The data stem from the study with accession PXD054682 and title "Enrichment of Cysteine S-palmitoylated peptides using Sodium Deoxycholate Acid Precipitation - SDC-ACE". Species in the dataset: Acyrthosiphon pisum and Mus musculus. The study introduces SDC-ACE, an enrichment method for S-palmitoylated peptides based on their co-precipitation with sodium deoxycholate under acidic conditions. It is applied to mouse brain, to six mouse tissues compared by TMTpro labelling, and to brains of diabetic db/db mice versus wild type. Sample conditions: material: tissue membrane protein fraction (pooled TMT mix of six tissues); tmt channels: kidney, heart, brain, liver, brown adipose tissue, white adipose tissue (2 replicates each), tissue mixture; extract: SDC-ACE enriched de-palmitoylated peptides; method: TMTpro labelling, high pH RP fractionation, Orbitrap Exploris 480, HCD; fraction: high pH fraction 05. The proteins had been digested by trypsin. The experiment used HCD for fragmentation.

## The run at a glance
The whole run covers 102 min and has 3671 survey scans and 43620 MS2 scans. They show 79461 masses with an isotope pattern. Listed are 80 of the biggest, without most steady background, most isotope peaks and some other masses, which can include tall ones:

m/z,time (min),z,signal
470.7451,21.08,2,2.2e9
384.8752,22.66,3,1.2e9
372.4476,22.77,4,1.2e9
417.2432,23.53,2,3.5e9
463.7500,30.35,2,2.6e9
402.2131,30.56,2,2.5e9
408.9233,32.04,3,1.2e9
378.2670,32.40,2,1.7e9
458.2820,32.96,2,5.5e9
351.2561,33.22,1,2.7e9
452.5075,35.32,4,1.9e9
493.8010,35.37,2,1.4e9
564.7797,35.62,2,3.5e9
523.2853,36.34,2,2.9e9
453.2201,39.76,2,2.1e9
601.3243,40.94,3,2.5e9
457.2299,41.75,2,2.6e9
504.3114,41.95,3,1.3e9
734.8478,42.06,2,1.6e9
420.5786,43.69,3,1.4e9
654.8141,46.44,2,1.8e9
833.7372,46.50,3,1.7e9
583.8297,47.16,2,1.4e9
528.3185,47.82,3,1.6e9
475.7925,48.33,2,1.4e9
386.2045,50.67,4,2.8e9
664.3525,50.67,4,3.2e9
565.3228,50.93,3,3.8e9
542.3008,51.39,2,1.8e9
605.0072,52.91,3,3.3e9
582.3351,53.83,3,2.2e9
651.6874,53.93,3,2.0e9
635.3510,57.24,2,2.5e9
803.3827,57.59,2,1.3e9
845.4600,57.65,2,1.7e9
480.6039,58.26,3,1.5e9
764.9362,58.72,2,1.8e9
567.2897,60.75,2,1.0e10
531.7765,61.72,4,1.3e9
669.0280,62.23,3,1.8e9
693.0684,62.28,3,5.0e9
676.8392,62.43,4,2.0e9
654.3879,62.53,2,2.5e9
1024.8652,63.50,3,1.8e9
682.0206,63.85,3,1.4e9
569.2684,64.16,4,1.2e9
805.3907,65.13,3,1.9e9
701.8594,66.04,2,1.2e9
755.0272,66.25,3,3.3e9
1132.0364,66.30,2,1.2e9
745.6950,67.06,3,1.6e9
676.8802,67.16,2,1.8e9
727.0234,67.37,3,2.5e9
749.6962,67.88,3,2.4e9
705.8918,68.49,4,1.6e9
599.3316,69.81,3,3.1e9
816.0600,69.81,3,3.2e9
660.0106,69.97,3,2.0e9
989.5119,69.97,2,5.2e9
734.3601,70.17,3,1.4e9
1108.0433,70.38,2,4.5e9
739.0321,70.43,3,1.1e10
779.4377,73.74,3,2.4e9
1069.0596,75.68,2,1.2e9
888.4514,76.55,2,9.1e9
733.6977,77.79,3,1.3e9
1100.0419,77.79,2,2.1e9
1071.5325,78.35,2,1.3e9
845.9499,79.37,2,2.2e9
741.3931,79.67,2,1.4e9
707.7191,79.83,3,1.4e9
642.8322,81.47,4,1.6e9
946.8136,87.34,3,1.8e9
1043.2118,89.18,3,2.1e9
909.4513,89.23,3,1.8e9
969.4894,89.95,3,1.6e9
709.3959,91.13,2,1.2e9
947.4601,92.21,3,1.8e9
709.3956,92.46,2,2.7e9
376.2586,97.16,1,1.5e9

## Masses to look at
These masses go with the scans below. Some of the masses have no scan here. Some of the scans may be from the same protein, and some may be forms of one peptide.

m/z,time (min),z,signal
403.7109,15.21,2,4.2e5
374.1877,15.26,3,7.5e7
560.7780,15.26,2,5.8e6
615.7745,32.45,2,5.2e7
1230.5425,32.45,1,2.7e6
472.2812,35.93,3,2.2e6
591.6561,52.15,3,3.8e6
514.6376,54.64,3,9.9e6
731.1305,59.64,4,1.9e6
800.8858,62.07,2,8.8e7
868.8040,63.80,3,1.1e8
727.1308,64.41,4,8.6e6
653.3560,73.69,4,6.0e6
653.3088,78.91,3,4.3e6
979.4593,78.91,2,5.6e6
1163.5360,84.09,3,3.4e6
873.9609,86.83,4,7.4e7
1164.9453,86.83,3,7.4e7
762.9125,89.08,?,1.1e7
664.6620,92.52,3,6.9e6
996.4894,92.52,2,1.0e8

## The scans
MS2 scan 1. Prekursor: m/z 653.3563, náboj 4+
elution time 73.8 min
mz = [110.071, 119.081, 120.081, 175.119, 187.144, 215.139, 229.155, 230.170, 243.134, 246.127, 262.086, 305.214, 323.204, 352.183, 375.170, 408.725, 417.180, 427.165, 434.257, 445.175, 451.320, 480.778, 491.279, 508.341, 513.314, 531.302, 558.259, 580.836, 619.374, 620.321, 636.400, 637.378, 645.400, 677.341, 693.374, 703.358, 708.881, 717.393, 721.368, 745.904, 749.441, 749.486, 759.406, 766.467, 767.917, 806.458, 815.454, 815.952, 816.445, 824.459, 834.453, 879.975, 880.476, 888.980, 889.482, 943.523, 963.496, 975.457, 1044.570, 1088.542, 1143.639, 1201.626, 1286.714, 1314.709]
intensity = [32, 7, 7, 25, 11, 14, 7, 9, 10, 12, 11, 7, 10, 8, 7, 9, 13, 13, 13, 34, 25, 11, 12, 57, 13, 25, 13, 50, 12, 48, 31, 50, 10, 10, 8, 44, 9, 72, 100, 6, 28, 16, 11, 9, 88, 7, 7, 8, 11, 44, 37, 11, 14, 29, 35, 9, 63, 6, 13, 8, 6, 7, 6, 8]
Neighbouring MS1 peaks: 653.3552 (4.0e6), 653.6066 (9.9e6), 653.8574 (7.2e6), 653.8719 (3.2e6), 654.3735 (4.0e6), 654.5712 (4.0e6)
Best match: (+304.21)-EGETLELTC(+57.02)LVTGHPRPQIR
ID confidence: very strong, 99%
Also possible: n/a
Ions assigned: y1 175.119, y4 513.314, y6 766.467, y8^2 480.778, y9^2 531.302, y10^2 580.836, y11^2 637.378, y12^2 717.393, y13^2 767.917, y14^2 824.459, y15^2 888.980, b1 434.257, b2 491.279, b3 620.321, b4 721.368, b5 834.453, b6 963.496, y6-17 749.441, y8-17 943.523, y9-17 1044.570, y10-17 1143.639, y12-17^2 708.881, y13-17^2 759.406, y14-18^2 815.454, y14-17^2 815.952, y15-18^2 879.975, y15-17^2 880.476, b4-18 703.358, b5-18 816.445, a4 693.374, a5 806.458, internal-TL-28 187.144, internal-TL 215.139, internal-LE 243.134, internal-TC(+57.02) 262.086, internal-LTC(+57.02) 375.170, Imm-H 110.071, intact tag 305.214, y15^2 isotope 889.482

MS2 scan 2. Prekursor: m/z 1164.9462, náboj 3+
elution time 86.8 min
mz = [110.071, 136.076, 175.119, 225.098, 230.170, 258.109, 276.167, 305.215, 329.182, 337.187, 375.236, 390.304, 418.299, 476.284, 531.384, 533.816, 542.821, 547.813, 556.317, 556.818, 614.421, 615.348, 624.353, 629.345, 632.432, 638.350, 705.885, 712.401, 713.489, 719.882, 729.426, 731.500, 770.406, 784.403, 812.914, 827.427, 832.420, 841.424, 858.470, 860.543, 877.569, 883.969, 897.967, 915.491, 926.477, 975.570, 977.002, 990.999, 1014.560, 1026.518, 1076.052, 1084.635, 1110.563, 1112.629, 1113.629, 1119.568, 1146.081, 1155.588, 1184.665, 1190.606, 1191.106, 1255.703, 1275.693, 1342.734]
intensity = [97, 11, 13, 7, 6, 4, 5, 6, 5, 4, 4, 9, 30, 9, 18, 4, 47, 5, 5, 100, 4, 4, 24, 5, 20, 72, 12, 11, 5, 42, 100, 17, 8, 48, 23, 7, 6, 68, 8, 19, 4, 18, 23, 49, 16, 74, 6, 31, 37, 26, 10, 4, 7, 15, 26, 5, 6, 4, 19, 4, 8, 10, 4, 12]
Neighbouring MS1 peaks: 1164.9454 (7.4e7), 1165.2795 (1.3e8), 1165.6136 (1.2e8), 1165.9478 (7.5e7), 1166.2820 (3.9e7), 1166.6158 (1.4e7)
Best match: (+304.21)-ILTVEDHYYEGGIGEAVSAAVVGEPGVTVTR
ID confidence: very strong, 99%
Also possible: n/a
Ions assigned: y1 175.119, y2 276.167, y3 375.236, y4 476.284, y7 729.426, y8 858.470, y9 915.491, y10 1014.560, y11 1113.629, y12 1184.665, y13 1255.703, y14 1342.734, y24^2 1191.106, b1 418.299, b2 531.384, b3 632.432, b4 731.500, b5 860.543, b6 975.570, b7 1112.629, b7^2 556.818, b8 1275.693, b8^2 638.350, b9^2 719.882, b10^2 784.403, b11^2 812.914, b12^2 841.424, b13^2 897.967, b14^2 926.477, b15^2 990.999, b16^2 1026.518, b17^2 1076.052, b18^2 1119.568, b20^2 1190.606, y6-17 615.348, y7-17 712.401, b3-18 614.421, b4-18 713.489, b7-18^2 547.813, b8-18^2 629.345, b12-18^2 832.420, b18-18^2 1110.563, b19-18^2 1146.081, a1 390.304, a7 1084.635, internal-GEA 258.109, internal-AVSA 329.182, Imm-H 110.071, Imm-Y 136.076, intact tag 305.215

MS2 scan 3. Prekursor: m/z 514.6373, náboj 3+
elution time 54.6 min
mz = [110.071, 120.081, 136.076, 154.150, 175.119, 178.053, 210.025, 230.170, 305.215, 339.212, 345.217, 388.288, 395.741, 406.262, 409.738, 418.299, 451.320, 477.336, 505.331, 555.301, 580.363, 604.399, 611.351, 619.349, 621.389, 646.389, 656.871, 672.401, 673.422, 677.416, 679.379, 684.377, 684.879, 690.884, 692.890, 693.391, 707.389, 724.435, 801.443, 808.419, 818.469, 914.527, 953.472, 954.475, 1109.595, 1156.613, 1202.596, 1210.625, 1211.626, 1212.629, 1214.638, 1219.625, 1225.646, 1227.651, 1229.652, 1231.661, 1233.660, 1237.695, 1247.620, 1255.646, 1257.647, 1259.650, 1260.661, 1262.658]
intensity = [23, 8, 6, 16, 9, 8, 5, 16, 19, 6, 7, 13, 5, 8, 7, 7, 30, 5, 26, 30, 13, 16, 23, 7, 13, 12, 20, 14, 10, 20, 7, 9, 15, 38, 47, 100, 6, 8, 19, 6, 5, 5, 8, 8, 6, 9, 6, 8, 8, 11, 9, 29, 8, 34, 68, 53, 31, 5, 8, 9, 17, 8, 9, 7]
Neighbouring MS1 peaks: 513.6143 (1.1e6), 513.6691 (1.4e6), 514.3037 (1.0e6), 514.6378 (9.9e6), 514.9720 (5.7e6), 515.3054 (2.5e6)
Best match: (+304.21)-IRDELC(+57.02)K(+304.21)
ID confidence: strong, 90%
Also possible: n/a
Ions assigned: y1 451.320, y2 611.351, y3 724.435, b1 418.299, b3^2 345.217, b4 818.469, b4^2 409.738, b3-17 672.401, b4-17 801.443, b5-17 914.527, intact tag 305.215

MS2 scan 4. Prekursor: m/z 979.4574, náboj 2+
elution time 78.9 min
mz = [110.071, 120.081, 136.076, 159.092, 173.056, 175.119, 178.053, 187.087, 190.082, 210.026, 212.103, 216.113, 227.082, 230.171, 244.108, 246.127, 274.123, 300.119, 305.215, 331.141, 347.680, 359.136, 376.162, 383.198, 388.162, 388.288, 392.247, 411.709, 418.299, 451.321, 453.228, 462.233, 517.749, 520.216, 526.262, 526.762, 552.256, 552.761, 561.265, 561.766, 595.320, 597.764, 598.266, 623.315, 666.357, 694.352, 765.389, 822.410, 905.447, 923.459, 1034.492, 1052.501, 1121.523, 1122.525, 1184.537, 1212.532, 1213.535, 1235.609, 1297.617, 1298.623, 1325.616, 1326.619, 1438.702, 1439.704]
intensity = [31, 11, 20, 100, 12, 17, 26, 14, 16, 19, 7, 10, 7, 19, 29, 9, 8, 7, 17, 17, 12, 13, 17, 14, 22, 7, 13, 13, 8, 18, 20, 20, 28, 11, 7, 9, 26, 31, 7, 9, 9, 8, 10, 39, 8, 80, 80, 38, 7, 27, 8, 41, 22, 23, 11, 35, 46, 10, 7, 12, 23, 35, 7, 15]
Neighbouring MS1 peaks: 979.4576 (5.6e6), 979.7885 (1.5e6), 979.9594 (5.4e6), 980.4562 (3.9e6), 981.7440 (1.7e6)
Best match: (+304.21)-SC(+57.02)AAAGTEC(+57.02)LISGWGN
ID confidence: very strong, 99%
Also possible: n/a
Ions assigned: y2 190.082, y3 376.162, y5 520.216, b1 392.247, b3 623.315, b4 694.352, b5 765.389, b6 822.410, b7 923.459, b8 1052.501, b9 1212.532, b10 1325.616, b11 1438.702, y2-17 173.056, y3-17 359.136, b7-18 905.447, b8-18 1034.492, a3 595.320, a4 666.357, a9 1184.537, a10 1297.617, internal-GW-28 216.113, internal-GW 244.108, internal-C(+57.02)L-28 246.127, internal-C(+57.02)L 274.123, internal-SGW 331.141, internal-SGWG 388.162, Imm-W 159.092, intact tag 305.215, b9 isotope 1213.535, b10 isotope 1326.619

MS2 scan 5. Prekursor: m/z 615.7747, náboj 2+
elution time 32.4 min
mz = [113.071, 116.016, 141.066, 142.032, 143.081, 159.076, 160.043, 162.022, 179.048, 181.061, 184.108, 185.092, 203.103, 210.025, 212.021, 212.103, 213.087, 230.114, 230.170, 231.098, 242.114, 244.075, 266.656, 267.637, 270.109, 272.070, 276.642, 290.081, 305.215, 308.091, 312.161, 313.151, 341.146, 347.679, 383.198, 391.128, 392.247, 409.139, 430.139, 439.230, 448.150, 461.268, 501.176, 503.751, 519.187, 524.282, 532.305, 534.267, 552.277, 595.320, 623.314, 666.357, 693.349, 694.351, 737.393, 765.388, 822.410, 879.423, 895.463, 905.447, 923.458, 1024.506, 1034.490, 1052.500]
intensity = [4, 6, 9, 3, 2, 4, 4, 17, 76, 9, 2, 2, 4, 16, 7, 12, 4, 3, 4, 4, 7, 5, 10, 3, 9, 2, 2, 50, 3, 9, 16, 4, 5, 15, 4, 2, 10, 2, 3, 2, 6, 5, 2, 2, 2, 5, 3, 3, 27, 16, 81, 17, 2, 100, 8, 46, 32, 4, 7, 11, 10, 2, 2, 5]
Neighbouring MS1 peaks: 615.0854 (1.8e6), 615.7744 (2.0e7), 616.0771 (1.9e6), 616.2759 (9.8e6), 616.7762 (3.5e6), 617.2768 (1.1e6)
Against scan 4, this peptide measures about 727.37 Da lighter. Recurring here: scan 4's b1, b3, b4, b5, b6, b7 and b8.
Best match: (+304.21)-SC(+57.02)AAAGTEC(+57.02)
ID confidence: very strong, 99%
Also possible: n/a
Ions assigned: y1 179.048, y2 308.091, y3 409.139, b1 392.247, b2 552.277, b3 623.314, b4 694.351, b5 765.388, b6 822.410, b7 923.458, b8 1052.500, y2-18 290.081, y3-18 391.128, y4-18 448.150, y5-18 519.187, b2-18 534.267, b7-18 905.447, b8-18 1034.490, a2 524.282, a3 595.320, a4 666.357, a5 737.393, a7 895.463, a8 1024.506, internal-GT-18 141.066, internal-AA 143.081, internal-GT 159.076, internal-TE-28 203.103, internal-AGT-18 212.103, internal-TE-18 213.087, internal-AGT 230.114, internal-TE 231.098, intact tag 305.215

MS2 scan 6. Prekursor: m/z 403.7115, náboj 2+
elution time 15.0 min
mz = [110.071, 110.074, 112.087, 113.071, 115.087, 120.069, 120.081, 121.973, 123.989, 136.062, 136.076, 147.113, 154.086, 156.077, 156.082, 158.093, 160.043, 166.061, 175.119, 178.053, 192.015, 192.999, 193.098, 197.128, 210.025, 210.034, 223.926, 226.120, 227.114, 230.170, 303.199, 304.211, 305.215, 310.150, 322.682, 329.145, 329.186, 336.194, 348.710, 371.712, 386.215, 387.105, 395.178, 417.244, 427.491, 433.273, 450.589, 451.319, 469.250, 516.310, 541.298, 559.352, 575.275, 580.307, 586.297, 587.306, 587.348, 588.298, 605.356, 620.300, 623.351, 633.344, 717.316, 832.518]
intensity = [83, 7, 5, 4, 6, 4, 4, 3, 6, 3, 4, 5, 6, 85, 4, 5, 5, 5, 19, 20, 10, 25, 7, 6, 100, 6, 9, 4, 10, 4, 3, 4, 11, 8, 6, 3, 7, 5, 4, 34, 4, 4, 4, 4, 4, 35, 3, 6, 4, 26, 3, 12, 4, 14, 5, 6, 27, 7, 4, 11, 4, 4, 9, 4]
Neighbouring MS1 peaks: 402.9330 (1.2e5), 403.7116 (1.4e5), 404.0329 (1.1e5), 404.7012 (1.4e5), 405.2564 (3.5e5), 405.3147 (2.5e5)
Best match: no reliable match

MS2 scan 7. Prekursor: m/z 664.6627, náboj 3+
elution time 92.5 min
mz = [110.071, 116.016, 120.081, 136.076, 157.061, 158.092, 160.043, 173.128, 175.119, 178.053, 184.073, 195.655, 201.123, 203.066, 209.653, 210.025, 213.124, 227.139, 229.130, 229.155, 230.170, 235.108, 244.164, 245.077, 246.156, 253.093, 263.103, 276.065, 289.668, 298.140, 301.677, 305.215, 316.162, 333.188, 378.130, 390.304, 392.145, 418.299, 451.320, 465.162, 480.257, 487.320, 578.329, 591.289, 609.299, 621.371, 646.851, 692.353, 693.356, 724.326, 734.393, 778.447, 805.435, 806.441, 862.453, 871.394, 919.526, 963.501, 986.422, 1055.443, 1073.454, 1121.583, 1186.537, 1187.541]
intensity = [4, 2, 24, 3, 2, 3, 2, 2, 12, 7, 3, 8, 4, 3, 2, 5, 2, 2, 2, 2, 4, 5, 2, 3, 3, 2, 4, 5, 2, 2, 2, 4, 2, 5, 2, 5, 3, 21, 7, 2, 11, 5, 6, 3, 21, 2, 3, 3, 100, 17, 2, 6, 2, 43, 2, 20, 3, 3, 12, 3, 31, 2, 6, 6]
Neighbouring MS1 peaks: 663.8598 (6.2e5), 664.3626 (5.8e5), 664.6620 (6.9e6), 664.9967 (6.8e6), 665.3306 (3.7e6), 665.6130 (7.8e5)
Best match: (+304.21)-IC(+57.02)DLLSDFDEFSAR
ID confidence: very strong, 99%
Also possible: n/a
Ions assigned: y1 175.119, y2 246.156, y3 333.188, y4 480.257, y5 609.299, y6 724.326, y7 871.394, y8 986.422, y9 1073.454, y10 1186.537, b1 418.299, b2 578.329, b3 693.356, b4 806.441, b5 919.526, b7 1121.583, y1-17 158.092, y2-17 229.130, y3-17 316.162, y5-18 591.289, y9-18 1055.443, a1 390.304, a4 778.447, internal-LS-28 173.128, internal-LS 201.123, internal-SD 203.066, internal-FS 235.108, internal-DE 245.077, internal-DF 263.103, internal-C(+57.02)D 276.065, internal-DFD 378.130, internal-FDE 392.145, internal-SDFD 465.162, Imm-F 120.081, intact tag 305.215, y10 isotope 1187.541

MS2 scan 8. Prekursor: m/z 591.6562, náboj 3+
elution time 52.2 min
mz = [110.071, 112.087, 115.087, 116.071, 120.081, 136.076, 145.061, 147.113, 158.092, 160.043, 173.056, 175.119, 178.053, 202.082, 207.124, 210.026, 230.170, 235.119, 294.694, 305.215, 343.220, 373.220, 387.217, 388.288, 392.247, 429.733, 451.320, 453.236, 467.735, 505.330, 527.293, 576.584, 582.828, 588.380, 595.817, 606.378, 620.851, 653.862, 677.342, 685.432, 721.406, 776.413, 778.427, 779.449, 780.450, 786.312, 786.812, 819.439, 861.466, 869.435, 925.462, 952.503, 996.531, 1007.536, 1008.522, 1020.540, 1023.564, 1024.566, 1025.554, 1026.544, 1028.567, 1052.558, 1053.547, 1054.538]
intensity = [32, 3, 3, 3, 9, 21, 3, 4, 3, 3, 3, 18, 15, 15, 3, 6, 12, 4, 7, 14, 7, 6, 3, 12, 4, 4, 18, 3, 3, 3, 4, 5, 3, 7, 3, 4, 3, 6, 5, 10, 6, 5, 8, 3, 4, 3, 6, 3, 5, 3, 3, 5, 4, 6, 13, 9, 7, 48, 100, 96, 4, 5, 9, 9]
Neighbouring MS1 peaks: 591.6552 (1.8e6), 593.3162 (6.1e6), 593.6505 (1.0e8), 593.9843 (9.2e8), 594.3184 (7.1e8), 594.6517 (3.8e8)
Best match: no confident match

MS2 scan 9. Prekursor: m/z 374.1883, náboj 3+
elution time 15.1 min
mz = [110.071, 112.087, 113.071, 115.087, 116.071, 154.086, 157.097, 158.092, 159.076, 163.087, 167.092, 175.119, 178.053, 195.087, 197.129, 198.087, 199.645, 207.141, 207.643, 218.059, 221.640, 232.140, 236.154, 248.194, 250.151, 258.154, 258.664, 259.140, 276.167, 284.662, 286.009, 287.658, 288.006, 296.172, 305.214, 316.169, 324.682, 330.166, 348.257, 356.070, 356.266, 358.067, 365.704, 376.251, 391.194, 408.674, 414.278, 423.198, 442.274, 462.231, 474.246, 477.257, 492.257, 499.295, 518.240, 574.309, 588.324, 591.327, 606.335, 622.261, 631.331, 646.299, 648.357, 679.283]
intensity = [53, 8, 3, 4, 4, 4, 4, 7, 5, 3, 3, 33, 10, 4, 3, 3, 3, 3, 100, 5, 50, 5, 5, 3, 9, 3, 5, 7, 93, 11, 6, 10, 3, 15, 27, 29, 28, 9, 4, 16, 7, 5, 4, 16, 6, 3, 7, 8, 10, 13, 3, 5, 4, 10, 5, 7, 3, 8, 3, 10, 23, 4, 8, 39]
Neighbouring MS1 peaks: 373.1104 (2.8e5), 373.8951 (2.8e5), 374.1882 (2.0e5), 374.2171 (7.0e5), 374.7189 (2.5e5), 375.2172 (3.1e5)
Best match: (+304.21)-HGC(+57.02)ADTR
ID confidence: very strong, 99%
Also possible: n/a
Ions assigned: y1 175.119, y2 276.167, y3 391.194, y4 462.231, y5 622.261, y6 679.283, b1 442.274, b1^2 221.640, b2 499.295, b2^2 250.151, b3^2 330.166, b5^2 423.198, y1-17 158.092, y2-18 258.154, y2-17 259.140, a1 414.278, a3 631.331, internal-GC(+57.02) 218.059, Imm-H 110.071, Imm-R-17 112.087, intact tag 305.214

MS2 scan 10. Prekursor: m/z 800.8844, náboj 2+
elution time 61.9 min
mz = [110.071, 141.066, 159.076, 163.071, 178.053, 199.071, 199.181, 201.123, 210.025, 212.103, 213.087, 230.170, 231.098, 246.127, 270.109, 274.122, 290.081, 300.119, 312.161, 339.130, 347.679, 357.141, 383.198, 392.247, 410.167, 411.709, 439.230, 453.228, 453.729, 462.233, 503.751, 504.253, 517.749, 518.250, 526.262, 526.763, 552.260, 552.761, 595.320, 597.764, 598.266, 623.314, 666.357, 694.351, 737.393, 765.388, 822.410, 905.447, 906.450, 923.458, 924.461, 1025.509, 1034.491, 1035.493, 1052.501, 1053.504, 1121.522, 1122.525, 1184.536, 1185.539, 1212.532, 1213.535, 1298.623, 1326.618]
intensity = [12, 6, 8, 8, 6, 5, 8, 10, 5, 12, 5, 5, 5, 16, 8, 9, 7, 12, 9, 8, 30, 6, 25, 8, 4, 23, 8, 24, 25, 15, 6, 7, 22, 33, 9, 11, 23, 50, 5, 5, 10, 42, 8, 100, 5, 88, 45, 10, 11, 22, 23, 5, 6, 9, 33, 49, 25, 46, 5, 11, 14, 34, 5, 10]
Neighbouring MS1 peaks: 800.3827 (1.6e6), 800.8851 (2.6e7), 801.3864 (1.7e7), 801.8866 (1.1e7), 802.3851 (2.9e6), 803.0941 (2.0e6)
Relative to scan 4, this peptide measures about 357.15 Da lighter. Shared peaks include scan 4's b1, b3, b4, b5, b6, b7, b8 and b9. Moved by the same mass: scan 4's y5 to 163.071 (y2 here).
Best match: (+304.21)-SC(+57.02)AAAGTEC(+57.02)LISG
ID confidence: very strong, 99%
Also possible: n/a
Ions assigned: y2 163.071, b1 392.247, b3 623.314, b4 694.351, b5 765.388, b6 822.410, b7 923.458, b8 1052.501, b9 1212.532, b7-18 905.447, b8-18 1034.491, a3 595.320, a4 666.357, a5 737.393, a9 1184.536, b7 isotope 924.461

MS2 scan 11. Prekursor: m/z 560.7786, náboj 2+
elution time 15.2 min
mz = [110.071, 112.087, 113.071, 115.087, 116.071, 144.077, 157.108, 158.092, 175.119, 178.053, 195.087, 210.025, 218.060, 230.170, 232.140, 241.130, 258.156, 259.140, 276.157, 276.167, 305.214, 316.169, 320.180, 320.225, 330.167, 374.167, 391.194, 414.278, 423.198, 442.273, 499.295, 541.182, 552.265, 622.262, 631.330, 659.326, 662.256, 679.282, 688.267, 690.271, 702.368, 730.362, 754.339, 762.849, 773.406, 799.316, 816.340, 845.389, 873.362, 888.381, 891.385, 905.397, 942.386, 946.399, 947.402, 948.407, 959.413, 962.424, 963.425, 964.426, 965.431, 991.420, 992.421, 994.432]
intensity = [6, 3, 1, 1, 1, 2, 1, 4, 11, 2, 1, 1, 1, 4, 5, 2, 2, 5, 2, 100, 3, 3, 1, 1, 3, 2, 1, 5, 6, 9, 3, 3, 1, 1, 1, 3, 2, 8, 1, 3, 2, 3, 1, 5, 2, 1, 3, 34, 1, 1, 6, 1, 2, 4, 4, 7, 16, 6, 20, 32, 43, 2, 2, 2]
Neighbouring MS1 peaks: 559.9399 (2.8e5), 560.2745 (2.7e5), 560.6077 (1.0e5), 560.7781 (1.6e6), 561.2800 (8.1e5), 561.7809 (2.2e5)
The same neutral mass as scan 9, in a different charge state and at about the same time. The peaks in common include scan 9's b1, b2, b5^2, y1, y2, y3, y5 and y6.
Best match: (+304.21)-HGC(+57.02)ADTR
ID confidence: very strong, 99%
Also possible: n/a
Ions assigned: y1 175.119, y2 276.167, y3 391.194, y5 622.262, y6 679.282, b1 442.273, b2 499.295, b3 659.326, b4 730.362, b5 845.389, b5^2 423.198, y1-18 157.108, y1-17 158.092, y2-18 258.156, y2-17 259.140, y3-17 374.167, y6-17 662.256, a1 414.278, a3 631.330, a4 702.368, precursor-17^2 552.265, internal-GC(+57.02) 218.060, Imm-H 110.071, Imm-R-17 112.087, intact tag 305.214

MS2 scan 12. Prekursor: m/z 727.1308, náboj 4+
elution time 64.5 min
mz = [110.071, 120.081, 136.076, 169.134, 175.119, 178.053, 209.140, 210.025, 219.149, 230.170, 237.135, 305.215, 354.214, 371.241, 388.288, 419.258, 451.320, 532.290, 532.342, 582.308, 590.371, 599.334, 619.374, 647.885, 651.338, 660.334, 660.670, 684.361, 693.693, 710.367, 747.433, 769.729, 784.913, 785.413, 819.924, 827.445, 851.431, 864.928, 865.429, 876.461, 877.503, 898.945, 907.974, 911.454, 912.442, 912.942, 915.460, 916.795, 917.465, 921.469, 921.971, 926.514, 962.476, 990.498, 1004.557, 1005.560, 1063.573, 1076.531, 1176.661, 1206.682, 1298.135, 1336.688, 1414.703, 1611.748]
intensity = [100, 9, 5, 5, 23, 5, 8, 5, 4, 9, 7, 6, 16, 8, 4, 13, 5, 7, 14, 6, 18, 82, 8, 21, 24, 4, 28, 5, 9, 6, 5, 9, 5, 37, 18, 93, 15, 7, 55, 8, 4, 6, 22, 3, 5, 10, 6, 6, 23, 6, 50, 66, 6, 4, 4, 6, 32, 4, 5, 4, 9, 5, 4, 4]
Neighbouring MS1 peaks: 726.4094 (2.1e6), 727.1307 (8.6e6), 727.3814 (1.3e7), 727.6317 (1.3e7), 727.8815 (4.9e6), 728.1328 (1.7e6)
Best match: (+304.21)-NISQK(+304.21)DC(+57.02)DC(+57.02)LHVVEPMPVR
ID confidence: very strong, 99%
Also possible: n/a
Ions assigned: y1 175.119, y3 371.241, y5 599.334, y7 827.445, y8 926.514, y9 1063.573, y9^2 532.290, y10 1176.661, y11 1336.688, y13 1611.748, b1 419.258, b2 532.342, b3 619.374, b4 747.433, b5^2 590.371, b6^2 647.885, b8^2 785.413, b9^2 865.429, b10^2 921.971, b11^2 990.498, b11^3 660.670, b12^3 693.693, b14^3 769.729, y3-17 354.214, y5-17 582.308, y6-18 710.367, y11-17^2 660.334, internal-HV-28 209.140, internal-HV 237.135, Imm-H 110.071, intact tag 305.215

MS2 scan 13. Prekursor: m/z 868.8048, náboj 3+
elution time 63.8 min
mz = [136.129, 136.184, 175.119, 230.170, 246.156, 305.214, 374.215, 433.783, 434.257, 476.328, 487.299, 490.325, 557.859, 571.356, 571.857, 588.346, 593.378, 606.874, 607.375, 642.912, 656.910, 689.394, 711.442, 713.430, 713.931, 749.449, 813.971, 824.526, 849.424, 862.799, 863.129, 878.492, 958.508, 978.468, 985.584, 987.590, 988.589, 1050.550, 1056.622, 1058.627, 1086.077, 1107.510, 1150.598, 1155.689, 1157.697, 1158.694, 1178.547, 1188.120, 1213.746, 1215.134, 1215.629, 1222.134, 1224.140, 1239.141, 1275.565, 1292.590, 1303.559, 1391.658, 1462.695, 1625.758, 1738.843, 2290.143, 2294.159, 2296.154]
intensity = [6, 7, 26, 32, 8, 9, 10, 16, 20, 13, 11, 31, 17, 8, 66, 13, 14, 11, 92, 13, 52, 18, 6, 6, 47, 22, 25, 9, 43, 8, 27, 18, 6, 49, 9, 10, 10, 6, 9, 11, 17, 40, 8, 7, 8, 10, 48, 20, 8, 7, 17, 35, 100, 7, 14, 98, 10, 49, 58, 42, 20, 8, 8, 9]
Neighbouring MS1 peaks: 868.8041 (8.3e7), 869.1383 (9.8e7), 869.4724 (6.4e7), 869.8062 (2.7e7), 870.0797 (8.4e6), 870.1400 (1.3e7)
Best match: (+304.21)-EK(+304.21)LYAVNAEEC(+57.02)TTLQAR
ID confidence: very strong, 99%
Also possible: n/a
Ions assigned: y1 175.119, y2 246.156, y3 374.215, y4 487.299, y5 588.346, y6 689.394, y7 849.424, y8 978.468, y9 1107.510, y10 1178.547, y11 1292.590, y12 1391.658, y13 1462.695, y14 1625.758, y15 1738.843, y16^2 1086.077, b1 434.257, b2^2 433.783, b3^2 490.325, b4^2 571.857, b5 1213.746, b5^2 607.375, b6^2 656.910, b7^2 713.931, b8^2 749.449, b9^2 813.971, b10^2 878.492, b11^2 958.508, y11-17 1275.565, b13-18^2 1050.550, precursor-18^3 862.799, precursor-17^3 863.129, intact tag 305.214

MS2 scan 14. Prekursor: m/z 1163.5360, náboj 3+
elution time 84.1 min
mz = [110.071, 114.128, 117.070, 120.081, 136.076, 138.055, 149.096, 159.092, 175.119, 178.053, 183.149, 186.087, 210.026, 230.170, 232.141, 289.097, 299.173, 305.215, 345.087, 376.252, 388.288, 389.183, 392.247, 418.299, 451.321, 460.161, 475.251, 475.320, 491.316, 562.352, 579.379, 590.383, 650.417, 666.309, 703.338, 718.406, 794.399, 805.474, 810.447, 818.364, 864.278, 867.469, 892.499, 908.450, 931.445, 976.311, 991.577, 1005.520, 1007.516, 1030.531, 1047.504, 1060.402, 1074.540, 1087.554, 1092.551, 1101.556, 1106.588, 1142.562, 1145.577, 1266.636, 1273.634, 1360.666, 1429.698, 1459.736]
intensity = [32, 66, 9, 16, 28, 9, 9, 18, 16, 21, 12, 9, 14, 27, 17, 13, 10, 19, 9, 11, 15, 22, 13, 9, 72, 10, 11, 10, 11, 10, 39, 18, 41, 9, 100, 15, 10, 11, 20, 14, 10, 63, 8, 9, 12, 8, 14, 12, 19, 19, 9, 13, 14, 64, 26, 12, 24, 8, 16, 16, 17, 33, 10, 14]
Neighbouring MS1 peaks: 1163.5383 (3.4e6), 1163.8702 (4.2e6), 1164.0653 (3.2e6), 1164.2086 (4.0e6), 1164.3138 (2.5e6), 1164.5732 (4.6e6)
Best match: DSC(+57.02)QGDSGGPVVC(+57.02)NGQLQGIVSWGYGC(+57.02)AQK(+304.21)
ID confidence: strong, 90%
Also possible: n/a
Ions assigned: y1 451.321, y2 579.379, y3 650.417, y4 810.447, y5 867.469, y6 1030.531, y7 1087.554, y8 1273.634, y9 1360.666, y10 1459.736, b9 864.278, b11 1060.402, y2-17 562.352, b3-18 345.087, internal-GC(+57.02)A 289.097, internal-GQL 299.173, internal-C(+57.02)NGQ 460.161, Imm-Y 136.076, Imm-W 159.092, intact tag 305.215

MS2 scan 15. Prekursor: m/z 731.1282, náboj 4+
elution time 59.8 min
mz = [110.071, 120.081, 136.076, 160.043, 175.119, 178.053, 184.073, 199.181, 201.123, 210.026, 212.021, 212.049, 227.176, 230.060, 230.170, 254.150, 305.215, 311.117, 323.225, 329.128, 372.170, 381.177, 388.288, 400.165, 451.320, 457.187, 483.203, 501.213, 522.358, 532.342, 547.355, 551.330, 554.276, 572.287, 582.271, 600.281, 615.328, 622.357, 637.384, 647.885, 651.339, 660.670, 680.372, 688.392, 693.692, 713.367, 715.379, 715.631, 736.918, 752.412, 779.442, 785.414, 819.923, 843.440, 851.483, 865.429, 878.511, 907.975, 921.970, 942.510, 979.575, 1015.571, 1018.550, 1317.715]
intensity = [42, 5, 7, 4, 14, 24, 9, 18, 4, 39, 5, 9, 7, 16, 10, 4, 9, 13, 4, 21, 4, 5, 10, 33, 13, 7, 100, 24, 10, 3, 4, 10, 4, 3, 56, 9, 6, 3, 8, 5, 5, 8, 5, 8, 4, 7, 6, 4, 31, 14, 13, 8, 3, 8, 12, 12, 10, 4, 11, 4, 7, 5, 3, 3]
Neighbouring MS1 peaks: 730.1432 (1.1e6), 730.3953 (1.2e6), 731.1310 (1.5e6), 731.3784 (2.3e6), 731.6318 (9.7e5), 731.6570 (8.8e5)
Against scan 12, the neutral mass is about 15.99 Da heavier. Shared peaks include that scan's b2, b6^2, b8^2, b9^2, b10^2, b11^3, b12^3 and y1. Moved by the same mass: that scan's y5 to 615.328, y7 to 843.440, y8 to 942.510.
Best match: (+304.21)-NISQK(+304.21)DC(+57.02)DC(+57.02)LHVVEPM(+15.99)PVR
ID confidence: very strong, 99%
Also possible: n/a
Ions assigned: y1 175.119, y5 615.328, y7 843.440, y8 942.510, b2 532.342, b6^2 647.885, b8^2 785.414, b9^2 865.429, b10^2 921.970, b11^3 660.670, b12^3 693.692, y5-64 551.330, y6-64 680.372, y7-64 779.442, y8-64 878.511, y9-64 1015.571, Imm-H 110.071, intact tag 305.215

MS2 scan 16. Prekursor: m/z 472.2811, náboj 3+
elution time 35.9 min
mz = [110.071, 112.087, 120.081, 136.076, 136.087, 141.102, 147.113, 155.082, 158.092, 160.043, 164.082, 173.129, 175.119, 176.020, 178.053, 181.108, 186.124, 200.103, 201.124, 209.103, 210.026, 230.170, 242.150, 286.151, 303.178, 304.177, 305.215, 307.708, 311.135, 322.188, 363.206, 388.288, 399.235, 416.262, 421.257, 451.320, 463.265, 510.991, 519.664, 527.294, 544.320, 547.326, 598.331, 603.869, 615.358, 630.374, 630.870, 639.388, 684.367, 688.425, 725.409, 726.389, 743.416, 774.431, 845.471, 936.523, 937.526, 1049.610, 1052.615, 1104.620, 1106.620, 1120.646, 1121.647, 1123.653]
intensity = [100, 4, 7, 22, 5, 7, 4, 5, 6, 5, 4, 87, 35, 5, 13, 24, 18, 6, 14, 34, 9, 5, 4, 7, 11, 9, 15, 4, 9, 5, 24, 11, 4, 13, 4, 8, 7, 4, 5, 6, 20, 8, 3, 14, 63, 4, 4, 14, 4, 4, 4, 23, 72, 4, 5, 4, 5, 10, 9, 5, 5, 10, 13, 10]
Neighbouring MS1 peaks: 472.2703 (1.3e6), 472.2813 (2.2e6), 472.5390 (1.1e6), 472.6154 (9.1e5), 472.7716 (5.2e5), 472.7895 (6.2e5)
Best match: HAIVIC(+57.02)NRK(+304.21)
ID confidence: moderate, 75%
Also possible: n/a
Ions assigned: y1 451.320, y6^2 547.326, y7^2 603.869, y8^2 639.388, b2 209.103, b3 322.188, b4 421.257, y8-17^2 630.870, b3-18 304.177, a2 181.108, Imm-H 110.071, Imm-R-17 112.087, intact tag 305.215

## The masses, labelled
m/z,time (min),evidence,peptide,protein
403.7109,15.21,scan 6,unassigned,-
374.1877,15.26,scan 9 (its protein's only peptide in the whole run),(+304.21)-HGC(+57.02)ADTR,Vps35l (rests on one peptide)
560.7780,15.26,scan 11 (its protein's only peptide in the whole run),(+304.21)-HGC(+57.02)ADTR,Vps35l (rests on one peptide)
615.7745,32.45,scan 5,(+304.21)-SC(+57.02)AAAGTEC(+57.02),"Trypsin (P00761) of Sus scrofa, a contaminant"
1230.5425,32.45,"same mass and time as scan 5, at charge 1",(+304.21)-SC(+57.02)AAAGTEC(+57.02),"Trypsin (P00761) of Sus scrofa, a contaminant"
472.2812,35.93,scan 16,HAIVIC(+57.02)NRK(+304.21) (uncertain),"Copa, if the peptide is right"
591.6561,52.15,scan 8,unassigned,-
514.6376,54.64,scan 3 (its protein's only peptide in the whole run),(+304.21)-IRDELC(+57.02)K(+304.21),Pbrm1 (rests on one peptide)
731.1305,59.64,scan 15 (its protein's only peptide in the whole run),(+304.21)-NISQK(+304.21)DC(+57.02)DC(+57.02)LHVVEPM(+15.99)PVR,Tmem9b (rests on one peptide)
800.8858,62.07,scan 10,(+304.21)-SC(+57.02)AAAGTEC(+57.02)LISG,"Trypsin (P00761) of Sus scrofa, a contaminant"
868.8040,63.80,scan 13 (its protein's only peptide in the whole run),(+304.21)-EK(+304.21)LYAVNAEEC(+57.02)TTLQAR,Eci2 (rests on one peptide)
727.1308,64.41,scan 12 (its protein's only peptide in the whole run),(+304.21)-NISQK(+304.21)DC(+57.02)DC(+57.02)LHVVEPMPVR,Tmem9b (rests on one peptide)
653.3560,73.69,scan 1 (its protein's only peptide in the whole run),(+304.21)-EGETLELTC(+57.02)LVTGHPRPQIR,Mdga2 (rests on one peptide)
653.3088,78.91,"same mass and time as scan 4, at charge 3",(+304.21)-SC(+57.02)AAAGTEC(+57.02)LISGWGN,"Trypsin (P00761) of Sus scrofa, a contaminant"
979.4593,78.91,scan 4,(+304.21)-SC(+57.02)AAAGTEC(+57.02)LISGWGN,"Trypsin (P00761) of Sus scrofa, a contaminant"
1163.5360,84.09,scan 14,DSC(+57.02)QGDSGGPVVC(+57.02)NGQLQGIVSWGYGC(+57.02)AQK(+304.21),"Trypsin (P00761) of Sus scrofa, a contaminant"
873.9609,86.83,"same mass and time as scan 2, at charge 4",(+304.21)-ILTVEDHYYEGGIGEAVSAAVVGEPGVTVTR,Tkt
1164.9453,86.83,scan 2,(+304.21)-ILTVEDHYYEGGIGEAVSAAVVGEPGVTVTR,Tkt
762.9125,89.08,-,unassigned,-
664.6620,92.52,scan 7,(+304.21)-IC(+57.02)DLLSDFDEFSAR,Adss1
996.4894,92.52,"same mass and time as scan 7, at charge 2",(+304.21)-IC(+57.02)DLLSDFDEFSAR,Adss1

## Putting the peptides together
- Scans 4, 5, 10 and 14: 4 peptides of Trypsin (P00761, Sus scrofa), a common contaminant. These scans cover residues 116-131 and 179-208 of its 231 residues.